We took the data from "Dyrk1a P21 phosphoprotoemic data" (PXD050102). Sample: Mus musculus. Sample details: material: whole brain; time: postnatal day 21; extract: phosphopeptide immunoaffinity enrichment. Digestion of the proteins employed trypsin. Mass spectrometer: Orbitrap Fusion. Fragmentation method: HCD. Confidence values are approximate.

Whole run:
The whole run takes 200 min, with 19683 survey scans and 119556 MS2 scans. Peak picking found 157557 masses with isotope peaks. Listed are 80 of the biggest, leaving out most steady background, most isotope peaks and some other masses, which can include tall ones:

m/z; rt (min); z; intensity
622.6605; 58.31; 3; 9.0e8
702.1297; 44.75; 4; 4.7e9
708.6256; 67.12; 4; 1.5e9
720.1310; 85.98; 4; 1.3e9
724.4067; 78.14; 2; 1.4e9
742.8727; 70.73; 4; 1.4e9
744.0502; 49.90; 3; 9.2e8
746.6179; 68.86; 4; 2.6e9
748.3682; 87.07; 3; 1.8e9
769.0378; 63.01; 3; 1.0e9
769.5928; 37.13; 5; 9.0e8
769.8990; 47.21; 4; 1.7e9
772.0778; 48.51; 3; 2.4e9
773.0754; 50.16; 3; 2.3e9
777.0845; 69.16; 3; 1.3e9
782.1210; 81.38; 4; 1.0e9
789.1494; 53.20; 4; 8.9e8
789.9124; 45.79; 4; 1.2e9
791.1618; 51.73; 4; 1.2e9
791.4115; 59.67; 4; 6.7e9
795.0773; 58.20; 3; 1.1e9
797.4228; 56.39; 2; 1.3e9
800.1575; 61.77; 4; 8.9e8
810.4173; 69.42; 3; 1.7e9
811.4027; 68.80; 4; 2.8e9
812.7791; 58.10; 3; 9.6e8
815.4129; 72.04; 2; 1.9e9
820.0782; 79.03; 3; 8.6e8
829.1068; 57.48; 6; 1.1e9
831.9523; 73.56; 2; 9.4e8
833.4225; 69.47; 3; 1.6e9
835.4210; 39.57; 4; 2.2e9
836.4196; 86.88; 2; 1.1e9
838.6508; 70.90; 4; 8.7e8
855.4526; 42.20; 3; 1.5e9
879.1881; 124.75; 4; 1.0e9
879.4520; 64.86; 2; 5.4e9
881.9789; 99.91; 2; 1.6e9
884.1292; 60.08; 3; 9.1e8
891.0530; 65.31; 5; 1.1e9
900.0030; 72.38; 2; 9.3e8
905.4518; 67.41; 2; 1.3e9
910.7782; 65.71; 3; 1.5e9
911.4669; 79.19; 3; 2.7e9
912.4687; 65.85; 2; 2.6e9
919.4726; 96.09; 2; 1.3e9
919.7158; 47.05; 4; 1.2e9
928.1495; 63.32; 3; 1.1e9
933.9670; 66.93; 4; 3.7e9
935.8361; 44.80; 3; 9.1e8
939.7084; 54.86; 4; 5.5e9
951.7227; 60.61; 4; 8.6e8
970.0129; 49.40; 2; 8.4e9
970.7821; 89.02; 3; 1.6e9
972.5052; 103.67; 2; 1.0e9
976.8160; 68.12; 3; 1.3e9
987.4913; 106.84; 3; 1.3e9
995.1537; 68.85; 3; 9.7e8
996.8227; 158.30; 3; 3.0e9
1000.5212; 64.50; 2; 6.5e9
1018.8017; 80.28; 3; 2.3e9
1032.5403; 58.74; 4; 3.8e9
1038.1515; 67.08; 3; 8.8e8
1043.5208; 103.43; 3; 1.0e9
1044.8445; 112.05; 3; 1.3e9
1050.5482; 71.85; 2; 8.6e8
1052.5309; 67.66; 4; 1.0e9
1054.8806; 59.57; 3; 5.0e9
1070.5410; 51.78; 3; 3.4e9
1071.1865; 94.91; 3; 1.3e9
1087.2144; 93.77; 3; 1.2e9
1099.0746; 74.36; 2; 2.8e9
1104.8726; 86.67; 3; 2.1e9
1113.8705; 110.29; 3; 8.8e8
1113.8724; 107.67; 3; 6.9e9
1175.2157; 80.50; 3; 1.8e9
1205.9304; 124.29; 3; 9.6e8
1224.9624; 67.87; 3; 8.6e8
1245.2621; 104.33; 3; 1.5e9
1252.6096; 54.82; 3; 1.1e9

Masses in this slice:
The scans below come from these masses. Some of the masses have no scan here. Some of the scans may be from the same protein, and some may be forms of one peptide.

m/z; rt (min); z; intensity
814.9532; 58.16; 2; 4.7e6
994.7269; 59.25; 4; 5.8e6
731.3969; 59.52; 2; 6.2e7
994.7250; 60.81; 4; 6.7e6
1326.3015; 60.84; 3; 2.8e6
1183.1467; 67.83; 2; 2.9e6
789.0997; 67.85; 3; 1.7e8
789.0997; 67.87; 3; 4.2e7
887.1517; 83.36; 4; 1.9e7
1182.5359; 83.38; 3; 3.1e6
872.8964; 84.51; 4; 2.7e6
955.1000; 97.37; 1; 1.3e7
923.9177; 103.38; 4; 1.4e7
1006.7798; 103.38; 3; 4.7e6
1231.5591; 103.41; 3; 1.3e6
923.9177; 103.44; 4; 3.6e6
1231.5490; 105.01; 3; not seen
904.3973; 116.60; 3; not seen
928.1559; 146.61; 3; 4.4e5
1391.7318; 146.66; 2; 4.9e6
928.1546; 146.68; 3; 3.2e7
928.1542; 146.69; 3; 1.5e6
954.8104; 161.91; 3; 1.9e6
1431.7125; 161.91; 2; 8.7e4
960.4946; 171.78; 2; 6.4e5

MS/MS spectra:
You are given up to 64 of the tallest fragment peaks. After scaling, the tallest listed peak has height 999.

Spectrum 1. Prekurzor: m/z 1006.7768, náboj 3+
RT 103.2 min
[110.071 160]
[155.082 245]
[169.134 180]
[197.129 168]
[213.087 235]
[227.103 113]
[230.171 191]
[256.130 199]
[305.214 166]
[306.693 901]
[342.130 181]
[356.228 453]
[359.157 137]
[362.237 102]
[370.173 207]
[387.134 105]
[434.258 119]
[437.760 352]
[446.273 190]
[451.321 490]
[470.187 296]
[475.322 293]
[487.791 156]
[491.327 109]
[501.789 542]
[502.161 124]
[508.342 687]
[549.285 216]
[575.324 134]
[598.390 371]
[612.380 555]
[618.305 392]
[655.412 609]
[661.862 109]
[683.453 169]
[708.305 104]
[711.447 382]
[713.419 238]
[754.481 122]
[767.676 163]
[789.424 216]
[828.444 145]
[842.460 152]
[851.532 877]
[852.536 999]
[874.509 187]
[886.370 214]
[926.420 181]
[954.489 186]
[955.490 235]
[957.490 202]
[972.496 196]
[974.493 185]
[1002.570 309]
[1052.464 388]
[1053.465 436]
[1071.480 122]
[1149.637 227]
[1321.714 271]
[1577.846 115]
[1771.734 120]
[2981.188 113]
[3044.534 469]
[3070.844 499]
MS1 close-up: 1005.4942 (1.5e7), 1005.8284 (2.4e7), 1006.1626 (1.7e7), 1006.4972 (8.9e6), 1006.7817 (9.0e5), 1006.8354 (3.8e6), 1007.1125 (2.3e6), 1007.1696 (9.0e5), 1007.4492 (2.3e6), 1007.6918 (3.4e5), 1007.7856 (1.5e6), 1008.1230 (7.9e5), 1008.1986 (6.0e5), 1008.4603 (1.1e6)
Potential peptides:
#1 (tmtpro)-GIHVYQFPEC(cam)DS(ph)DEDEDFK(tmtpro)	99%
Assignments: 110.07 = immonium H, 305.21 = tag ion, 306.69 = b3^2, 356.23 = b4^2, 362.24 = b1, 387.13 = internal PEC(cam), 437.76 = b5^2, 451.32 = y1, 475.32 = b2, 501.79 = b6^2, 502.16 = internal PEC(cam)D, 575.32 = b7^2, 598.39 = y2, 612.38 = b3, 683.45 = a4, 711.45 = b4, 713.42 = y3, 842.46 = y4, 874.51 = b5, 886.37 = y12-H3PO4^2, 957.49 = y5, 1002.57 = b6, 1149.64 = b7, 1771.73 = y12-H3PO4

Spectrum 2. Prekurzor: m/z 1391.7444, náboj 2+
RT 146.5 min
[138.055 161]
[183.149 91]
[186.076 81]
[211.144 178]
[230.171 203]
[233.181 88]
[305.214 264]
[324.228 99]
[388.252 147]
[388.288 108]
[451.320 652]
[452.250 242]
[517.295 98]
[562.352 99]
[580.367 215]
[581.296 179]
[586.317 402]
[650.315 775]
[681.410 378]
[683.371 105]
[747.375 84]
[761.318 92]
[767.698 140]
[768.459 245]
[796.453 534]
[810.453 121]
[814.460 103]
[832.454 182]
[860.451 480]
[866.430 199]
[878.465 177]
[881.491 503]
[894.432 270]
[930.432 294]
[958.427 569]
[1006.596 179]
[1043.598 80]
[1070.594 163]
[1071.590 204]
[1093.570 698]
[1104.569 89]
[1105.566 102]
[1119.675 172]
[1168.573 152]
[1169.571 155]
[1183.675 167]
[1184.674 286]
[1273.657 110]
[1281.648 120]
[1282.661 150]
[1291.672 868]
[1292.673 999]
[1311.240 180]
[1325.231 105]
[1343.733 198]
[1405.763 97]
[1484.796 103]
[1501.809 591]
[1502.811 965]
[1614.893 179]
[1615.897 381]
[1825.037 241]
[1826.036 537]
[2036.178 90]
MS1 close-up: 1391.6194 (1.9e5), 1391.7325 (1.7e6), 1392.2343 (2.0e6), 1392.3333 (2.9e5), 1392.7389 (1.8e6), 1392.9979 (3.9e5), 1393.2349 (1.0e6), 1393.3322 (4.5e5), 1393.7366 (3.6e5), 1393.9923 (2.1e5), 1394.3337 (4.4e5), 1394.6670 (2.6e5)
Potential peptides:
#1 (tmtpro)-M(ox)ES(ph)PIPILPLPTPDAETEK(tmtpro)	90%
Assignments: 183.15 = internal PI-CO, 211.14 = internal PI, 305.21 = tag ion, 324.23 = internal IPI, 451.32 = y1, 452.25 = b1, 517.30 = b2-CH4SO, 562.35 = y2-H2O, 580.37 = y2, 581.30 = b2, 650.32 = b3-H3PO4, 681.41 = y3, 747.38 = b4-H3PO4, 810.45 = y4, 860.45 = b5-H3PO4, 881.49 = y5, 894.43 = b5-CH4SO, 930.43 = a5, 958.43 = b5, 1070.59 = b7-H3PO4, 1071.59 = b7-H3PO4 M+1, 1093.57 = y7, 1104.57 = b7-CH4SO, 1105.57 = b7-CH4SO M+1, 1168.57 = b7, 1169.57 = b7 M+1, 1183.68 = b8-H3PO4, 1273.66 = y9-H2O, 1281.65 = b8, 1282.66 = b8 M+1, 1291.67 = y9, 1292.67 = y9 M+1, 1484.80 = y11-NH3, 1501.81 = y11, 1502.81 = y11 M+1, 1614.89 = y12, 1825.04 = y14

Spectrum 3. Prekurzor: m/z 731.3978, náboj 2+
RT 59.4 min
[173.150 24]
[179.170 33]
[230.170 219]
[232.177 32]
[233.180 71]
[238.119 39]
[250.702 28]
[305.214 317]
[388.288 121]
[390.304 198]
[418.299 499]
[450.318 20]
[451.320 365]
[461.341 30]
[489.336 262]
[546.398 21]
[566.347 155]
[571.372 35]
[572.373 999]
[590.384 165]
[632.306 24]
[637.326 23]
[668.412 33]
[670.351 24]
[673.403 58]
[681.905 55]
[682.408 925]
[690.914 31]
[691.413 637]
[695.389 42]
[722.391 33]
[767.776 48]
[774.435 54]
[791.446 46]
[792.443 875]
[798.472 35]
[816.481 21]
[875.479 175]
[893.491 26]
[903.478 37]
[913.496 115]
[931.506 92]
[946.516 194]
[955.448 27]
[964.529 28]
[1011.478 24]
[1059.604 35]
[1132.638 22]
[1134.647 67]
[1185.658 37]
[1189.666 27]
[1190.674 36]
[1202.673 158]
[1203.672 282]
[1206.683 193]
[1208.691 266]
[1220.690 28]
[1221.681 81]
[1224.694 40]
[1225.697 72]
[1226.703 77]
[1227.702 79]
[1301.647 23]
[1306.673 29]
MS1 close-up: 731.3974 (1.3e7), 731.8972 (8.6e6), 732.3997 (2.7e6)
Potential peptides:
#1 (tmtpro)-LAT(ph)PEDK(tmtpro)	99%
Assignments: 305.21 = tag ion, 390.30 = a1, 418.30 = b1, 451.32 = y1, 461.34 = a2, 489.34 = b2, 566.35 = y2, 572.37 = b3-H3PO4, 670.35 = b3, 682.41 = precursor-H3PO4^2, 695.39 = y3, 722.39 = precursor-H2O^2, 774.44 = y4-H2O, 792.44 = y4, 798.47 = b5-H3PO4, 875.48 = y5-H3PO4, 913.50 = b6-H3PO4, 946.52 = y6-H3PO4, 955.45 = y5-H2O, 1011.48 = b6

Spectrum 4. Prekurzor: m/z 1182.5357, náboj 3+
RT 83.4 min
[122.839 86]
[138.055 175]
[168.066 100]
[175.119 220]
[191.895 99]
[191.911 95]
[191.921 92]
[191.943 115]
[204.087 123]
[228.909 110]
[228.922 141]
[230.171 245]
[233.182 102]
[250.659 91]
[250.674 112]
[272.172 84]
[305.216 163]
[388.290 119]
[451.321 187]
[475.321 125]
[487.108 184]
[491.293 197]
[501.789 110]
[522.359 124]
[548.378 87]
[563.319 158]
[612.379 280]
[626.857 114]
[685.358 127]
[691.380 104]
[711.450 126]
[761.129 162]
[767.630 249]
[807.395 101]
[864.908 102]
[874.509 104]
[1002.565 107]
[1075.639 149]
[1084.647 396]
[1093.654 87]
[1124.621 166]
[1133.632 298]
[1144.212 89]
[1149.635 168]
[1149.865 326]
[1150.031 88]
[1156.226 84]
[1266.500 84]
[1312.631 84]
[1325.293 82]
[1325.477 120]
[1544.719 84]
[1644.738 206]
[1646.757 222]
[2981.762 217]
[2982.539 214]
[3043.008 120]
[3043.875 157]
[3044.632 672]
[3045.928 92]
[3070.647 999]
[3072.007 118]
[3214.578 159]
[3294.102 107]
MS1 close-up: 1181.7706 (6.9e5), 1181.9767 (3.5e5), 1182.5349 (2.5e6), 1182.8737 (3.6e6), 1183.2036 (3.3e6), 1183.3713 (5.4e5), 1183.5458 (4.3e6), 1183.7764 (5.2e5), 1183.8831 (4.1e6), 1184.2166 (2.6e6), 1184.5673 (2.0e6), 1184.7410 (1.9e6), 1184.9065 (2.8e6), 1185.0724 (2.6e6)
Against scan 1, the neutral mass is about 527.28 Da heavier. Shared peaks include that scan's b2, b3, b4, b5, b6, b6^2 and b7.
Potential peptides:
#1 (tmtpro)-GIHVYQFPEC(cam)DS(ph)DEDEDFK(tmtpro)QQDR	99%
Assignments: 175.12 = y1, 305.22 = tag ion, 475.32 = b2, 501.79 = b6^2, 563.32 = y6^2, 612.38 = b3, 685.36 = y8^2, 711.45 = b4, 807.40 = y10^2, 864.91 = y11^2, 874.51 = b5, 1002.57 = b6, 1149.64 = b7, 1149.87 = precursor-H3PO4^3

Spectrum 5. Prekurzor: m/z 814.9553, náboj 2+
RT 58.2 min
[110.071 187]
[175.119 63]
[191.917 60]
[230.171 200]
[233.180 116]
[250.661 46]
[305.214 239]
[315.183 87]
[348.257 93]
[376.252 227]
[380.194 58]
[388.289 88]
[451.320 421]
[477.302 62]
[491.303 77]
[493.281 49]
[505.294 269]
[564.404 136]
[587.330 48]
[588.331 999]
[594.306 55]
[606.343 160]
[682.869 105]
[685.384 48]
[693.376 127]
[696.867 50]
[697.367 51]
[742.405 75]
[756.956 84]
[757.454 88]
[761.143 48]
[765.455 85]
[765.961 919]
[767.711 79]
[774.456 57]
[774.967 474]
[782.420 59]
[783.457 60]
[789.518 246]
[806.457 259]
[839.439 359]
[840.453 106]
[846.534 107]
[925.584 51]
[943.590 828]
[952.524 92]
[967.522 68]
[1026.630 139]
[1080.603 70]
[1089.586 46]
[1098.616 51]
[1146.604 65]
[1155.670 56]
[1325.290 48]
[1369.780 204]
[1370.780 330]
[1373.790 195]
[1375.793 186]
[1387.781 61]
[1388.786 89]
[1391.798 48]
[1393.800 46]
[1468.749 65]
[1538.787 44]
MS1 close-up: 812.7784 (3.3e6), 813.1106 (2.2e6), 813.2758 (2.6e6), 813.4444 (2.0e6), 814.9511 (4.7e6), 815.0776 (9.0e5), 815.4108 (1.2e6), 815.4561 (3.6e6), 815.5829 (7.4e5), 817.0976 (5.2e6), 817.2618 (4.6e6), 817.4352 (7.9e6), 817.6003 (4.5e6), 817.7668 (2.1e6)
Potential peptides:
#1 (tmtpro)-AET(ph)PGPQIK(tmtpro)	99%
Assignments: 305.21 = tag ion, 348.26 = a1, 376.25 = b1, 380.19 = internal PGPQ, 451.32 = y1, 477.30 = a2, 493.28 = internal PGPQI, 505.29 = b2, 564.40 = y2, 588.33 = b3-H3PO4, 685.38 = b4-H3PO4, 742.41 = b5-H3PO4, 765.96 = precursor-H3PO4^2, 789.52 = y4, 846.53 = y5, 943.59 = y6, 967.52 = b7-H3PO4, 1026.63 = y7-H3PO4, 1080.60 = b8-H3PO4, 1155.67 = y8-H3PO4

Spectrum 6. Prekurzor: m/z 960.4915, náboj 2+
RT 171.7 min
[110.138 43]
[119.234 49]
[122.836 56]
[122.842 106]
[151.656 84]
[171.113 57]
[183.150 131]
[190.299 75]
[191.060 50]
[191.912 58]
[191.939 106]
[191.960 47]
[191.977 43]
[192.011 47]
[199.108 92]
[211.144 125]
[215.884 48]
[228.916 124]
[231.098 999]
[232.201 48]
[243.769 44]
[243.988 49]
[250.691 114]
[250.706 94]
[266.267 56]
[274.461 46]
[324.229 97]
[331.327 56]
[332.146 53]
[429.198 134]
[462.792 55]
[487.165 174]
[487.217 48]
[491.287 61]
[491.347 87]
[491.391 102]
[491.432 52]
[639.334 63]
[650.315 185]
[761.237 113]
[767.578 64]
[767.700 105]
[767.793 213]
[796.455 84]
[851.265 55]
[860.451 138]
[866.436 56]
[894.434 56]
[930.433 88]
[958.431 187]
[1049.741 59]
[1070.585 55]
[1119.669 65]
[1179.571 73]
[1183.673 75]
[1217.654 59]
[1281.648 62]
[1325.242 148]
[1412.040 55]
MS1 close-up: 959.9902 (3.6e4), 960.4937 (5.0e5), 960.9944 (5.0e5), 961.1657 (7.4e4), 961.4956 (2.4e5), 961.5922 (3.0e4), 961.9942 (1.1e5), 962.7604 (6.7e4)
Potential peptides:
#1 (tmtpro)-M(ox)ES(ph)PIPILPLPTPD	99%
Assignments: 231.10 = y2, 324.23 = internal IPI, 332.15 = y3, 429.20 = y4, 639.33 = y6, 650.32 = b3-H3PO4, 860.45 = b5-H3PO4, 894.43 = b5-CH4SO, 930.43 = a5, 958.43 = b5, 1070.59 = b7-H3PO4, 1183.67 = b8-H3PO4, 1217.65 = b8-CH4SO, 1281.65 = b8

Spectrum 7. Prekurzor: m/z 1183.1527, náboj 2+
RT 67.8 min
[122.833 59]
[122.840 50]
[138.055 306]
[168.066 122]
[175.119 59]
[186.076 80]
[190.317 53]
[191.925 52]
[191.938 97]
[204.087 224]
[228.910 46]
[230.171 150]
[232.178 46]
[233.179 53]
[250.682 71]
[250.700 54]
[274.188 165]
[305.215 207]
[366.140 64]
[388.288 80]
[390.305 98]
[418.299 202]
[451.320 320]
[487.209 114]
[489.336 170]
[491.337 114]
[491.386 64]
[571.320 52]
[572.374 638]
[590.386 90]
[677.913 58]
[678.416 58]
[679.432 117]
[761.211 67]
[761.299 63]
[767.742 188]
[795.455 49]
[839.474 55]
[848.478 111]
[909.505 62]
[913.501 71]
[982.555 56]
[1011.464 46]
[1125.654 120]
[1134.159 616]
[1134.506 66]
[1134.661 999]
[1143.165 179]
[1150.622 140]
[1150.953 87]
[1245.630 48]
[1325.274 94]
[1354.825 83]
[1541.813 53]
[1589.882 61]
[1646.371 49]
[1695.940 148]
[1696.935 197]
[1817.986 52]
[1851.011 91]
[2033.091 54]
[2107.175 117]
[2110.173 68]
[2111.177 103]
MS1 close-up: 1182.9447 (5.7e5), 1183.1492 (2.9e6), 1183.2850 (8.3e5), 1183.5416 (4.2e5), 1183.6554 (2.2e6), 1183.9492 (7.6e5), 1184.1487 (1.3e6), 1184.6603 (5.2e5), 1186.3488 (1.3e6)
Relative to scan 3, the neutral mass is about 903.51 Da heavier. Shared peaks include that scan's b1, b2, b6 and y1. Moved by the same mass: scan 3's y4 to 1695.94 (y9 here).
Potential peptides:
#1 (tmtpro)-LAT(ph)PEDK(tmtpro)QDIDK(tmtpro)	99%
Assignments: 305.22 = tag ion, 390.31 = a1, 418.30 = b1, 451.32 = y1, 489.34 = b2, 572.37 = b3-H3PO4, 677.91 = y6^2, 678.42 = y6^2 M+1, 679.43 = y3, 839.47 = y9-H2O^2, 848.48 = y9^2, 913.50 = b6-H3PO4, 1011.46 = b6, 1134.16 = precursor-H3PO4^2, 1134.66 = precursor-H3PO4^2 M+1, 1354.83 = y6, 1695.94 = y9, 1696.94 = y9 M+1

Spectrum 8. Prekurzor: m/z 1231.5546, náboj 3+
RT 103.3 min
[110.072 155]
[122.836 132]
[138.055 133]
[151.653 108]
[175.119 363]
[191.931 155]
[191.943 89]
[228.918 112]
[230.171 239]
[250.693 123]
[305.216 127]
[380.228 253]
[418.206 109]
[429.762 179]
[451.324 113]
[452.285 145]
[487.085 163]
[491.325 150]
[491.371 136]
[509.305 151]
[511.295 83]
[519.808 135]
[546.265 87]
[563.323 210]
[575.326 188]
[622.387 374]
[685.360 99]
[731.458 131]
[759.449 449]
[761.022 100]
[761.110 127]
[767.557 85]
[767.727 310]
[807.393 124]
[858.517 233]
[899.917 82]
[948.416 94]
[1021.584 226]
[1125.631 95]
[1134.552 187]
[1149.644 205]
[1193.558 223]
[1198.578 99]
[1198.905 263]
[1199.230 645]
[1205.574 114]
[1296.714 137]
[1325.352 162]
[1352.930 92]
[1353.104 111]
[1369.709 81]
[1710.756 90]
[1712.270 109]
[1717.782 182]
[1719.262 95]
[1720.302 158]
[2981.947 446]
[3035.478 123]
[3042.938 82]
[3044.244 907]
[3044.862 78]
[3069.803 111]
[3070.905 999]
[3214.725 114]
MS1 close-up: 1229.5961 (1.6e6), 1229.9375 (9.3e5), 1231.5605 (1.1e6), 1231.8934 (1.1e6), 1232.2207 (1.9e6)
Relative to scan 4, this peptide measures about 147.06 Da heavier. The peaks in common include scan 4's y1, y6^2, y8^2 and y10^2. Moved by the same mass: that scan's b2 to 622.39 (b3 here), b3 to 759.45 (b4 here), b4 to 858.52 (b5 here), b5 to 1021.58 (b6 here), b6 to 1149.64 (b7 here).
Potential peptides:
#1 (tmtpro)-FGIHVYQFPEC(cam)DS(ph)DEDEDFK(tmtpro)QQDR	99%
Assignments: 110.07 = immonium H, 175.12 = y1, 305.22 = tag ion, 380.23 = b4^2, 418.21 = y3, 429.76 = b5^2, 452.29 = b1, 509.31 = b2, 511.30 = b6^2, 546.27 = y4, 563.32 = y6^2, 575.33 = b7^2, 622.39 = b3, 685.36 = y8^2, 731.46 = a4, 759.45 = b4, 807.39 = y10^2, 858.52 = b5, 948.42 = y12^2, 1021.58 = b6, 1125.63 = y6, 1149.64 = b7, 1198.91 = precursor-H3PO4^3, 1199.23 = precursor-H3PO4^3 M+1, 1296.71 = b8, 1369.71 = y8

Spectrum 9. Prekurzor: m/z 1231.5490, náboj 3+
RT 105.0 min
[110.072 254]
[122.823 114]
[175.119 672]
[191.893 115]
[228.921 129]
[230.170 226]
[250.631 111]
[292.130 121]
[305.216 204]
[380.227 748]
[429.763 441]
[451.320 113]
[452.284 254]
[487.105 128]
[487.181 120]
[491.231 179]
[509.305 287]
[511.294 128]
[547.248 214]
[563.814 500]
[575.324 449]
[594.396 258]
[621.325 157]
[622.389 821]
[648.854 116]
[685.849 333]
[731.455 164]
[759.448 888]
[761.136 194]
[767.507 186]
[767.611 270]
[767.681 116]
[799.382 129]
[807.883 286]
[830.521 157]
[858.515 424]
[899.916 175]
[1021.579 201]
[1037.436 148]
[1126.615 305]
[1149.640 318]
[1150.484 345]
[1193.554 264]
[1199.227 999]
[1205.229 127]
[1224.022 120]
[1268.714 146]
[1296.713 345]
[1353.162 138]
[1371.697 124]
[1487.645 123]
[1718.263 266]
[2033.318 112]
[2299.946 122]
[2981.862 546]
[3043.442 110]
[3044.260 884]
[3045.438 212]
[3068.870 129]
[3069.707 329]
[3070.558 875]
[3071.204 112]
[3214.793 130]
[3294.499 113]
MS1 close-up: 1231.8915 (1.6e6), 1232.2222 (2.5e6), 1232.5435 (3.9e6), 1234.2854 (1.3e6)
The same precursor as scan 8, but 2 min later. The peaks in common include that scan's b5, b5^2, b6, b6^2, b7, b7^2, b8 and y1.
Potential peptides:
#1 (tmtpro)-FGIHVYQFPEC(cam)DS(ph)DEDEDFK(tmtpro)QQDR	90%
Assignments: 110.07 = immonium H, 175.12 = y1, 305.22 = tag ion, 380.23 = b4^2, 429.76 = b5^2, 452.28 = b1, 509.31 = b2, 511.29 = b6^2, 575.32 = b7^2, 594.40 = a3, 622.39 = b3, 648.85 = b8^2, 731.46 = a4, 759.45 = b4, 830.52 = a5, 858.52 = b5, 1021.58 = b6, 1149.64 = b7, 1268.71 = a8, 1296.71 = b8

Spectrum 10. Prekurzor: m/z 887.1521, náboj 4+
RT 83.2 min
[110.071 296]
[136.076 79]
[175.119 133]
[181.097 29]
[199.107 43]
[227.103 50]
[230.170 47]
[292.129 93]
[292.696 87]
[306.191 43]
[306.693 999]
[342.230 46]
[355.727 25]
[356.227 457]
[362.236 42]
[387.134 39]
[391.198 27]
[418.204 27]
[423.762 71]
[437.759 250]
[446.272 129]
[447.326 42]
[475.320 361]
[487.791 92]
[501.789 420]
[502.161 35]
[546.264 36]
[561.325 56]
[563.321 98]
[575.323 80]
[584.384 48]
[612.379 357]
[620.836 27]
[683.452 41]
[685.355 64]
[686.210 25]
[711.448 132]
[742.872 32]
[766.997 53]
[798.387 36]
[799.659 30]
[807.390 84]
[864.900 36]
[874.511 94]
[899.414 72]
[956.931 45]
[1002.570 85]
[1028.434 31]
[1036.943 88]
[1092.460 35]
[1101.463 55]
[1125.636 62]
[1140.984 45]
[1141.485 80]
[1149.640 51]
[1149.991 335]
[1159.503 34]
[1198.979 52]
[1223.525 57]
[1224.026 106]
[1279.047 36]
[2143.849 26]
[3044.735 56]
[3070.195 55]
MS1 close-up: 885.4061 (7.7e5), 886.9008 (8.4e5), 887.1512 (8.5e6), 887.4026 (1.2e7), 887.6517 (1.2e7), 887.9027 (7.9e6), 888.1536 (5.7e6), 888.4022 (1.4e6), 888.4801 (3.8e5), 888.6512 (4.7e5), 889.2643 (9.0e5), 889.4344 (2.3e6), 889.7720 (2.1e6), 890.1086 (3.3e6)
Same neutral mass as scan 4, in a different charge state and at about the same time. The peaks in common include scan 4's b6, b6^2, b7, y1, y6^2, y8^2, y10^2 and y11^2.
Potential peptides:
#1 (tmtpro)-GIHVYQFPEC(cam)DS(ph)DEDEDFK(tmtpro)QQDR	99%
Assignments: 110.07 = immonium H, 136.08 = immonium Y, 175.12 = y1, 199.11 = internal PE-CO, 227.10 = internal PE, 292.13 = internal YQ, 306.69 = b3^2, 356.23 = b4^2, 362.24 = b1, 387.13 = internal PEC(cam), 391.20 = internal VYQ, 418.20 = y3, 437.76 = b5^2, 447.33 = a2, 475.32 = b2, 501.79 = b6^2, 502.16 = internal PEC(cam)D, 546.26 = y4, 563.32 = y6^2, 575.32 = b7^2, 584.38 = a3, 612.38 = b3, 620.84 = y7^2, 683.45 = a4, 685.36 = y8^2, 711.45 = b4, 742.87 = y9^2, 798.39 = y10-H2O^2, 799.66 = y16^3, 807.39 = y10^2, 864.90 = y11^2, 874.51 = b5, 899.41 = y12-H3PO4^2, 956.93 = y13-H3PO4^2, 1002.57 = b6, 1036.94 = y14-H3PO4^2, 1101.46 = y15-H3PO4^2, 1125.64 = y6, 1149.64 = b7, 1149.99 = y16-H3PO4^2, 1198.98 = y16^2, 1223.53 = y17-H3PO4^2, 1224.03 = y17-H3PO4^2 M+1

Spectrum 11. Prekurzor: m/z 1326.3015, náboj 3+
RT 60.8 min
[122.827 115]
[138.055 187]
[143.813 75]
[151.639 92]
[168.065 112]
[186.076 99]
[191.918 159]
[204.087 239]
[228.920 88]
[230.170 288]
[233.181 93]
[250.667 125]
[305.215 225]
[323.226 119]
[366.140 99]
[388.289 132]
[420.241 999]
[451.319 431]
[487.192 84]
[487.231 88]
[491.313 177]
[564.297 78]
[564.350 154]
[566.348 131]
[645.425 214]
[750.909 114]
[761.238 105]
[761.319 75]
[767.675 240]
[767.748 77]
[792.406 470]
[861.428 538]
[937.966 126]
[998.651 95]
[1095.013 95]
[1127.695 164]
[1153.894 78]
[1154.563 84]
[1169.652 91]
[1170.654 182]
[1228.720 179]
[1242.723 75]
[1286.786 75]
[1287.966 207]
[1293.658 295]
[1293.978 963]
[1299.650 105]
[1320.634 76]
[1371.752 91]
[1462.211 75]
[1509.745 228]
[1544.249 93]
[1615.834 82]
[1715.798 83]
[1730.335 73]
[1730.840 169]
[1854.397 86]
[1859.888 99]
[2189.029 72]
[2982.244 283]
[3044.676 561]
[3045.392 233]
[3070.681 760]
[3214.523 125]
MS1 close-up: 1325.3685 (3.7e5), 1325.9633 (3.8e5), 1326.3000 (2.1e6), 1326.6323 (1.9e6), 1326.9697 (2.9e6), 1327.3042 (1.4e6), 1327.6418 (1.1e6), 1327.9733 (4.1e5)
Potential peptides:
#1 (tmtpro)-N(deam)GS(ph)LDSPGK(tmtpro)QDAEDEEDEEDEK(tmtpro)DK(tmtpro)	90%
Assignments: 305.22 = tag ion, 420.24 = b1, 451.32 = y1, 491.31 = y3-NH3^2, 564.35 = y4^2, 566.35 = y2, 750.91 = y7^2, 792.41 = internal DEK(tmtpro)D, 861.43 = b6-H3PO4, 998.65 = y3, 1095.01 = y13^2, 1127.70 = y4, 1242.72 = y5, 1293.66 = precursor-H3PO4^3, 1320.63 = precursor-NH3^3, 1371.75 = y6, 1509.75 = y18^2, 1544.25 = y19-H2O^2, 1615.83 = y8, 1730.34 = y23-H3PO4^2, 1730.84 = y23-H3PO4^2 M+1, 1859.89 = b12, 2189.03 = y13

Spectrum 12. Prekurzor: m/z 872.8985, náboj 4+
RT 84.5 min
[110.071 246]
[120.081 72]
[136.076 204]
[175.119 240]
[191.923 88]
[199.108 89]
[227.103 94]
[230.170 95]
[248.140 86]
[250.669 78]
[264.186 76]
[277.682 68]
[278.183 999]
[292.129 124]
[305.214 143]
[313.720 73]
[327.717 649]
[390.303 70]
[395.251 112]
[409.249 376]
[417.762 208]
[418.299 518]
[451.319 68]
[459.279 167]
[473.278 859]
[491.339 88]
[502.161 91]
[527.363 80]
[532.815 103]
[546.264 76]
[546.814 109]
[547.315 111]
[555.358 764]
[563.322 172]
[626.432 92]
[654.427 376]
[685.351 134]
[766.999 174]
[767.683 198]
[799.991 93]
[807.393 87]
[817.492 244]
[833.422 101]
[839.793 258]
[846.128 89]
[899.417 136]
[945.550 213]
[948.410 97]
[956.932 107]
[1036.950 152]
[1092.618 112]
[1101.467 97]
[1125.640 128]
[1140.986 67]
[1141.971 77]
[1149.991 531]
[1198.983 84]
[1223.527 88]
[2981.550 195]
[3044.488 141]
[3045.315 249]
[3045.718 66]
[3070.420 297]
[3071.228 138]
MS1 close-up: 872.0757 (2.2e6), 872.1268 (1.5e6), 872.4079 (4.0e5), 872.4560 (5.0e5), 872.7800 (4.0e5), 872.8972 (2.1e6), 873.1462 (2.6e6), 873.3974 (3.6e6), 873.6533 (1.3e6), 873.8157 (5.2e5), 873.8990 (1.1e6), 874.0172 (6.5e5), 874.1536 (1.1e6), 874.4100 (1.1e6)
Relative to scan 10, the neutral mass is about 57.01 Da lighter. Shared peaks include that scan's y1, y4, y6, y6^2, y8^2, y10^2 and y16^2. Shifted by that mass, divided by the ion's charge: that scan's b2 to 418.30 (b1 here), b3 to 555.36 (b2 here), b3^2 to 278.18 (b2^2 here), b4 to 654.43 (b3 here), b4^2 to 327.72 (b3^2 here).
Potential peptides:
#1 (tmtpro)-IHVYQFPEC(cam)DS(ph)DEDEDFK(tmtpro)QQDR	99%
Assignments: 110.07 = immonium H, 120.08 = immonium F, 136.08 = immonium Y, 175.12 = y1, 199.11 = internal PE-CO, 227.10 = internal PE, 278.18 = b2^2, 292.13 = internal YQ, 305.21 = tag ion, 327.72 = b3^2, 390.30 = a1, 409.25 = b4^2, 418.30 = b1, 473.28 = b5^2, 502.16 = internal PEC(cam)D, 527.36 = a2, 546.26 = y4, 546.81 = b6^2, 547.32 = b6^2 M+1, 555.36 = b2, 563.32 = y6^2, 626.43 = a3, 654.43 = b3, 685.35 = y8^2, 807.39 = y10^2, 817.49 = b4, 899.42 = y12-H3PO4^2, 945.55 = b5, 948.41 = y12^2, 956.93 = y13-H3PO4^2, 1036.95 = y14-H3PO4^2, 1092.62 = b6, 1101.47 = y15-H3PO4^2, 1125.64 = y6, 1149.99 = y16-H3PO4^2, 1198.98 = y16^2, 1223.53 = y17-H3PO4^2

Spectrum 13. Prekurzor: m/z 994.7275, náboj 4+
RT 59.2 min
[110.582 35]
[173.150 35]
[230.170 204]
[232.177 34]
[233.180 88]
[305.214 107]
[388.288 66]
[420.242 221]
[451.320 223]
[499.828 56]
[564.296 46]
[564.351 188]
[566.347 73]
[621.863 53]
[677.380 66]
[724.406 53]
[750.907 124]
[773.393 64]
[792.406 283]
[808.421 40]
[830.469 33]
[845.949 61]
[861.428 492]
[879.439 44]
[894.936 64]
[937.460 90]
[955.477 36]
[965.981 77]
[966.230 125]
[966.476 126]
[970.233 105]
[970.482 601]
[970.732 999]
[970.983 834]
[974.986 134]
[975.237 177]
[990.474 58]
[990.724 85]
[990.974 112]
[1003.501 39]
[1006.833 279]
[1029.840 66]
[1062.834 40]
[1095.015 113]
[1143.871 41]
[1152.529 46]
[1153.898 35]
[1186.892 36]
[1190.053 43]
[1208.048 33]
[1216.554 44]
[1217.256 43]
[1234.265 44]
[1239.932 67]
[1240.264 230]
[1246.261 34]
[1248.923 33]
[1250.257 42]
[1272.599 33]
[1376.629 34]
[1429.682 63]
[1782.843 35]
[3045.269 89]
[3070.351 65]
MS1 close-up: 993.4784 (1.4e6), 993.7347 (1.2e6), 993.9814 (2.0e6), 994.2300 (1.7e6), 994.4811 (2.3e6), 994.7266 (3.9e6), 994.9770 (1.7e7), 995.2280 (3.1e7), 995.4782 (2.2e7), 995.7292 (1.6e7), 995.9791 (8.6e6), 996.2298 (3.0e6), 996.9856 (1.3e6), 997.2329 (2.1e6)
Compared with scan 11, the neutral mass is about 1.00 Da lighter. Shared peaks include scan 11's y1, y2, y4^2, y7^2 and y13^2.
Potential peptides:
#1 (tmtpro)-NGSLDS(ph)PGK(tmtpro)QDAEDEEDEEDEK(tmtpro)DK(tmtpro)	85%
#2 (tmtpro)-NGS(ph)LDSPGK(tmtpro)QDAEDEEDEEDEK(tmtpro)DK(tmtpro)	10%
These differ only in where the modification sits.
Assignments (best match): 305.21 = tag ion, 451.32 = y1, 499.83 = y3^2, 564.35 = y4^2, 566.35 = y2, 621.86 = y5^2, 677.38 = y6-H2O^2, 750.91 = y7^2, 792.41 = internal DEK(tmtpro)D, 808.42 = y8^2, 830.47 = internal PGK(tmtpro)QD, 937.46 = y10^2, 955.48 = y16^3, 970.23 = precursor-H3PO4^4, 990.47 = precursor-NH3^4, 990.72 = precursor-NH3^4 M+1, 990.97 = precursor-NH3^4 M+2, 1006.83 = y18^3, 1095.02 = y13^2, 1152.53 = y14^2, 1208.05 = y15-NH3^2, 1216.55 = y15^2

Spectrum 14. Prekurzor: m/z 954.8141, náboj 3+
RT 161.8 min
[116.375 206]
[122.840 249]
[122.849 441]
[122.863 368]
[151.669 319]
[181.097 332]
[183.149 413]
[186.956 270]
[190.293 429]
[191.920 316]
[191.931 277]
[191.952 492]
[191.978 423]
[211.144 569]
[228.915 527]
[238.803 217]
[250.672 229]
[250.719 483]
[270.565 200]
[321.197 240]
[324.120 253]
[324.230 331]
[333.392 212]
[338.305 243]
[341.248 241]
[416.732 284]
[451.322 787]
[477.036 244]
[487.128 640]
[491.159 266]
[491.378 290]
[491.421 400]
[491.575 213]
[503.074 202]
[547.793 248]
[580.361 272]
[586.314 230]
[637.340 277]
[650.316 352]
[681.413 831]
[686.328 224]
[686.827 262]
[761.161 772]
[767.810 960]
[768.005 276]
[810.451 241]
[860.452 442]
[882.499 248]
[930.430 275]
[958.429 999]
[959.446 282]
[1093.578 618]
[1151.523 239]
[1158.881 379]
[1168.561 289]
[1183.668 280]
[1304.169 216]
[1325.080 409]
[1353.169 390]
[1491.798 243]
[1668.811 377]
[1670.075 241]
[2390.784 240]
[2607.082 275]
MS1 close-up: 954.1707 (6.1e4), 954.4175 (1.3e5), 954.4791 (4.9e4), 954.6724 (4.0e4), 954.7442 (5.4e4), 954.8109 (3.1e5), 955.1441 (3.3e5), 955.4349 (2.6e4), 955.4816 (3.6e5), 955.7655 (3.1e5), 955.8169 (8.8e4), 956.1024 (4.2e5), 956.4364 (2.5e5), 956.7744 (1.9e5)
Relative to scan 2, the neutral mass is about 79.95 Da heavier. Recurring here: that scan's b5, b7, y1, y2, y3, y4 and y7.
Potential peptides:
#1 (tmtpro)-M(ox)ES(ph)PIPILPLPT(ph)PDAETEK(tmtpro)	99%
Assignments: 324.23 = internal IPI, 451.32 = y1, 491.16 = internal PT(ph)PD, 580.36 = y2, 637.34 = y9-H3PO4^2, 650.32 = b3-H3PO4, 681.41 = y3, 686.33 = y9^2, 686.83 = y9^2 M+1, 810.45 = y4, 860.45 = b5-H3PO4, 930.43 = a5, 958.43 = b5, 1093.58 = y7, 1168.56 = b7, 1183.67 = b8-H3PO4, 1491.80 = b10

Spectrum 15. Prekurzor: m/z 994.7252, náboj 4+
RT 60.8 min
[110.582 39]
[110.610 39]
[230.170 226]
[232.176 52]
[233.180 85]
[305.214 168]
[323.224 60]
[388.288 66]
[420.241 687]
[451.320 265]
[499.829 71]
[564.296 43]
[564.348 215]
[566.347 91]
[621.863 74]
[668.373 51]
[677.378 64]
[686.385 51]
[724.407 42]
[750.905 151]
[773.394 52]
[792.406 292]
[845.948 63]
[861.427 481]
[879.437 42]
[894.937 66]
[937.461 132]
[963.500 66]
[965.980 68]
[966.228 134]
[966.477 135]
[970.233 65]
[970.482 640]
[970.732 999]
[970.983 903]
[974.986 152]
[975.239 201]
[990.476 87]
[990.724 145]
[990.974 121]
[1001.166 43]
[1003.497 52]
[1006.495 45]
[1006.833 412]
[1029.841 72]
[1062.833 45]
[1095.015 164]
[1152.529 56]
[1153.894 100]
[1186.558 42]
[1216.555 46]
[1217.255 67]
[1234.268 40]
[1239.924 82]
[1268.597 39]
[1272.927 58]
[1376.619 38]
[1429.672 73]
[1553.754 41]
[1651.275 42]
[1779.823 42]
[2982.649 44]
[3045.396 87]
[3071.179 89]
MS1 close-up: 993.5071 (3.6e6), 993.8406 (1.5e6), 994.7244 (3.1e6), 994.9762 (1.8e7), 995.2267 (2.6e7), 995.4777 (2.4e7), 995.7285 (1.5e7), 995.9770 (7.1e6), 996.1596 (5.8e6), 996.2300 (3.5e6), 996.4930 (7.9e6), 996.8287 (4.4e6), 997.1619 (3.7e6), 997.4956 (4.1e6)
Same precursor as scan 13, but 2 min later. The peaks in common include that scan's y4^2, y5^2, y7^2, y10^2, y13^2, y14^2, y15^2 and y18^3.
Potential peptides:
#1 (tmtpro)-NGSLDS(ph)PGK(tmtpro)QDAEDEEDEEDEK(tmtpro)DK(tmtpro)	90%
#2 (tmtpro)-NGS(ph)LDSPGK(tmtpro)QDAEDEEDEEDEK(tmtpro)DK(tmtpro)	10%
These differ only in where the modification sits.
Assignments (best match): 305.21 = tag ion, 451.32 = y1, 499.83 = y3^2, 564.35 = y4^2, 566.35 = y2, 621.86 = y5^2, 677.38 = y6-H2O^2, 686.39 = y6^2, 750.91 = y7^2, 792.41 = internal DEK(tmtpro)D, 937.46 = y10^2, 970.23 = precursor-H3PO4^4, 990.48 = precursor-NH3^4, 990.72 = precursor-NH3^4 M+1, 990.97 = precursor-NH3^4 M+2, 1006.83 = y18^3, 1095.02 = y13^2, 1152.53 = y14^2, 1186.56 = y23^3, 1216.56 = y15^2

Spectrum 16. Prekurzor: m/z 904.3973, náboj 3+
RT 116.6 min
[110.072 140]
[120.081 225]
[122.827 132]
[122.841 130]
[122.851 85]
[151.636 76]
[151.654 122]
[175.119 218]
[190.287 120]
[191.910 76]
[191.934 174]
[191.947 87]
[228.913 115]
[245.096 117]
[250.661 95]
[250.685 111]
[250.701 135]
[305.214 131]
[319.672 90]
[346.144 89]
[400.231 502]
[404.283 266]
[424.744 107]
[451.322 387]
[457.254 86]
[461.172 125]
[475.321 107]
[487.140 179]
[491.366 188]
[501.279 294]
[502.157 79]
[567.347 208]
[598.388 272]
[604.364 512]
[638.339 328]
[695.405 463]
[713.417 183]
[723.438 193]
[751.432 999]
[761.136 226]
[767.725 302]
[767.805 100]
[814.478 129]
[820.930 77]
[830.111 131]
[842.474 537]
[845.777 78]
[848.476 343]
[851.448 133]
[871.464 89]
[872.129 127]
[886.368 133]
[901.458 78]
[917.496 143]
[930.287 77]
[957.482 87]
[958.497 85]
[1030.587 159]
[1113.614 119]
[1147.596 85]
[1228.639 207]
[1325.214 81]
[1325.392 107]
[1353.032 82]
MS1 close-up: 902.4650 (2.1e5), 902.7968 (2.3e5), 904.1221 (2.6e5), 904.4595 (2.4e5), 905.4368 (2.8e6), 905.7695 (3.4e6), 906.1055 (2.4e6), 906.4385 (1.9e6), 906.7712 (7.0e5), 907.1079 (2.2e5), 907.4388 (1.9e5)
Relative to scan 1, the neutral mass is about 307.14 Da lighter. Recurring here: that scan's y1, y2, y3 and y5.
Potential peptides:
#1 (tmtpro)-VYQFPEC(cam)DS(ph)DEDEDFK(tmtpro)	99%
Assignments: 120.08 = immonium F, 305.21 = tag ion, 404.28 = b1, 451.32 = y1, 502.16 = internal PEC(cam)D, 567.35 = b2, 598.39 = y2, 695.41 = b3, 713.42 = y3, 814.48 = a4, 842.47 = b4, 886.37 = y12-H3PO4^2, 957.48 = y5

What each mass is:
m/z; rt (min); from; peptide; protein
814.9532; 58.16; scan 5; (tmtpro)-AET(ph)PGPQIK(tmtpro); Nudc
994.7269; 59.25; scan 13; (tmtpro)-NGSLDS(ph)PGK(tmtpro)QDAEDEEDEEDEK(tmtpro)DK(tmtpro) (site uncertain); Nudc
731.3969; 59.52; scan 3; (tmtpro)-LAT(ph)PEDK(tmtpro); Septin5 (or a close relative)
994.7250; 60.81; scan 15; (tmtpro)-NGSLDS(ph)PGK(tmtpro)QDAEDEEDEEDEK(tmtpro)DK(tmtpro) (site uncertain); Nudc
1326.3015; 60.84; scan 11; (tmtpro)-N(deam)GS(ph)LDSPGK(tmtpro)QDAEDEEDEEDEK(tmtpro)DK(tmtpro); Nudc
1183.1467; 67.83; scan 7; (tmtpro)-LAT(ph)PEDK(tmtpro)QDIDK(tmtpro); Septin5
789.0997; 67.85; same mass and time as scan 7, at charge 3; (tmtpro)-LAT(ph)PEDK(tmtpro)QDIDK(tmtpro); Septin5
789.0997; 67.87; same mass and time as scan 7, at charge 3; (tmtpro)-LAT(ph)PEDK(tmtpro)QDIDK(tmtpro); Septin5
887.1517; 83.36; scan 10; (tmtpro)-GIHVYQFPEC(cam)DS(ph)DEDEDFK(tmtpro)QQDR; Septin5
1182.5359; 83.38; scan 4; (tmtpro)-GIHVYQFPEC(cam)DS(ph)DEDEDFK(tmtpro)QQDR; Septin5
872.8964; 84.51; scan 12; (tmtpro)-IHVYQFPEC(cam)DS(ph)DEDEDFK(tmtpro)QQDR; Septin5
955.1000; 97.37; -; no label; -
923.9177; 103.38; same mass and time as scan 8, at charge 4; (tmtpro)-FGIHVYQFPEC(cam)DS(ph)DEDEDFK(tmtpro)QQDR; Septin5
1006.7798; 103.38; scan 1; (tmtpro)-GIHVYQFPEC(cam)DS(ph)DEDEDFK(tmtpro); Septin5
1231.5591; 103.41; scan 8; (tmtpro)-FGIHVYQFPEC(cam)DS(ph)DEDEDFK(tmtpro)QQDR; Septin5
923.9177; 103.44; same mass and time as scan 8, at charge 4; (tmtpro)-FGIHVYQFPEC(cam)DS(ph)DEDEDFK(tmtpro)QQDR; Septin5
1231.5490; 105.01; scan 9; (tmtpro)-FGIHVYQFPEC(cam)DS(ph)DEDEDFK(tmtpro)QQDR; Septin5
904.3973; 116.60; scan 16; (tmtpro)-VYQFPEC(cam)DS(ph)DEDEDFK(tmtpro); Septin5
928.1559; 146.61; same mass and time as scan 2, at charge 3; (tmtpro)-M(ox)ES(ph)PIPILPLPTPDAETEK(tmtpro); Septin5
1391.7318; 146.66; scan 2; (tmtpro)-M(ox)ES(ph)PIPILPLPTPDAETEK(tmtpro); Septin5
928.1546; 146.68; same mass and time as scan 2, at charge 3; (tmtpro)-M(ox)ES(ph)PIPILPLPTPDAETEK(tmtpro); Septin5
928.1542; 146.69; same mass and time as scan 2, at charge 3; (tmtpro)-M(ox)ES(ph)PIPILPLPTPDAETEK(tmtpro); Septin5
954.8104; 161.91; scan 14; (tmtpro)-M(ox)ES(ph)PIPILPLPT(ph)PDAETEK(tmtpro); Septin5
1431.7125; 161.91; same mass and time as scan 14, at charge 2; (tmtpro)-M(ox)ES(ph)PIPILPLPT(ph)PDAETEK(tmtpro); Septin5
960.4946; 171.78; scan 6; (tmtpro)-M(ox)ES(ph)PIPILPLPTPD; Septin5

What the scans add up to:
- Scans 1, 2, 3, 4, 6, 7, 8, 9, 10, 12, 14 and 16: 9 peptides of Septin-5 (Septin5, Q9Z2Q6). These scans cover residues 11-22, 213-236 and 325-343 of its 369 residues. 1 of the peptides could also come from a close relative.
- Scans 5, 11, 13 and 15: 2 peptides of Nuclear migration protein nudC (Nudc, O35685). These scans cover residues 97-105 and 134-157 of its 332 residues.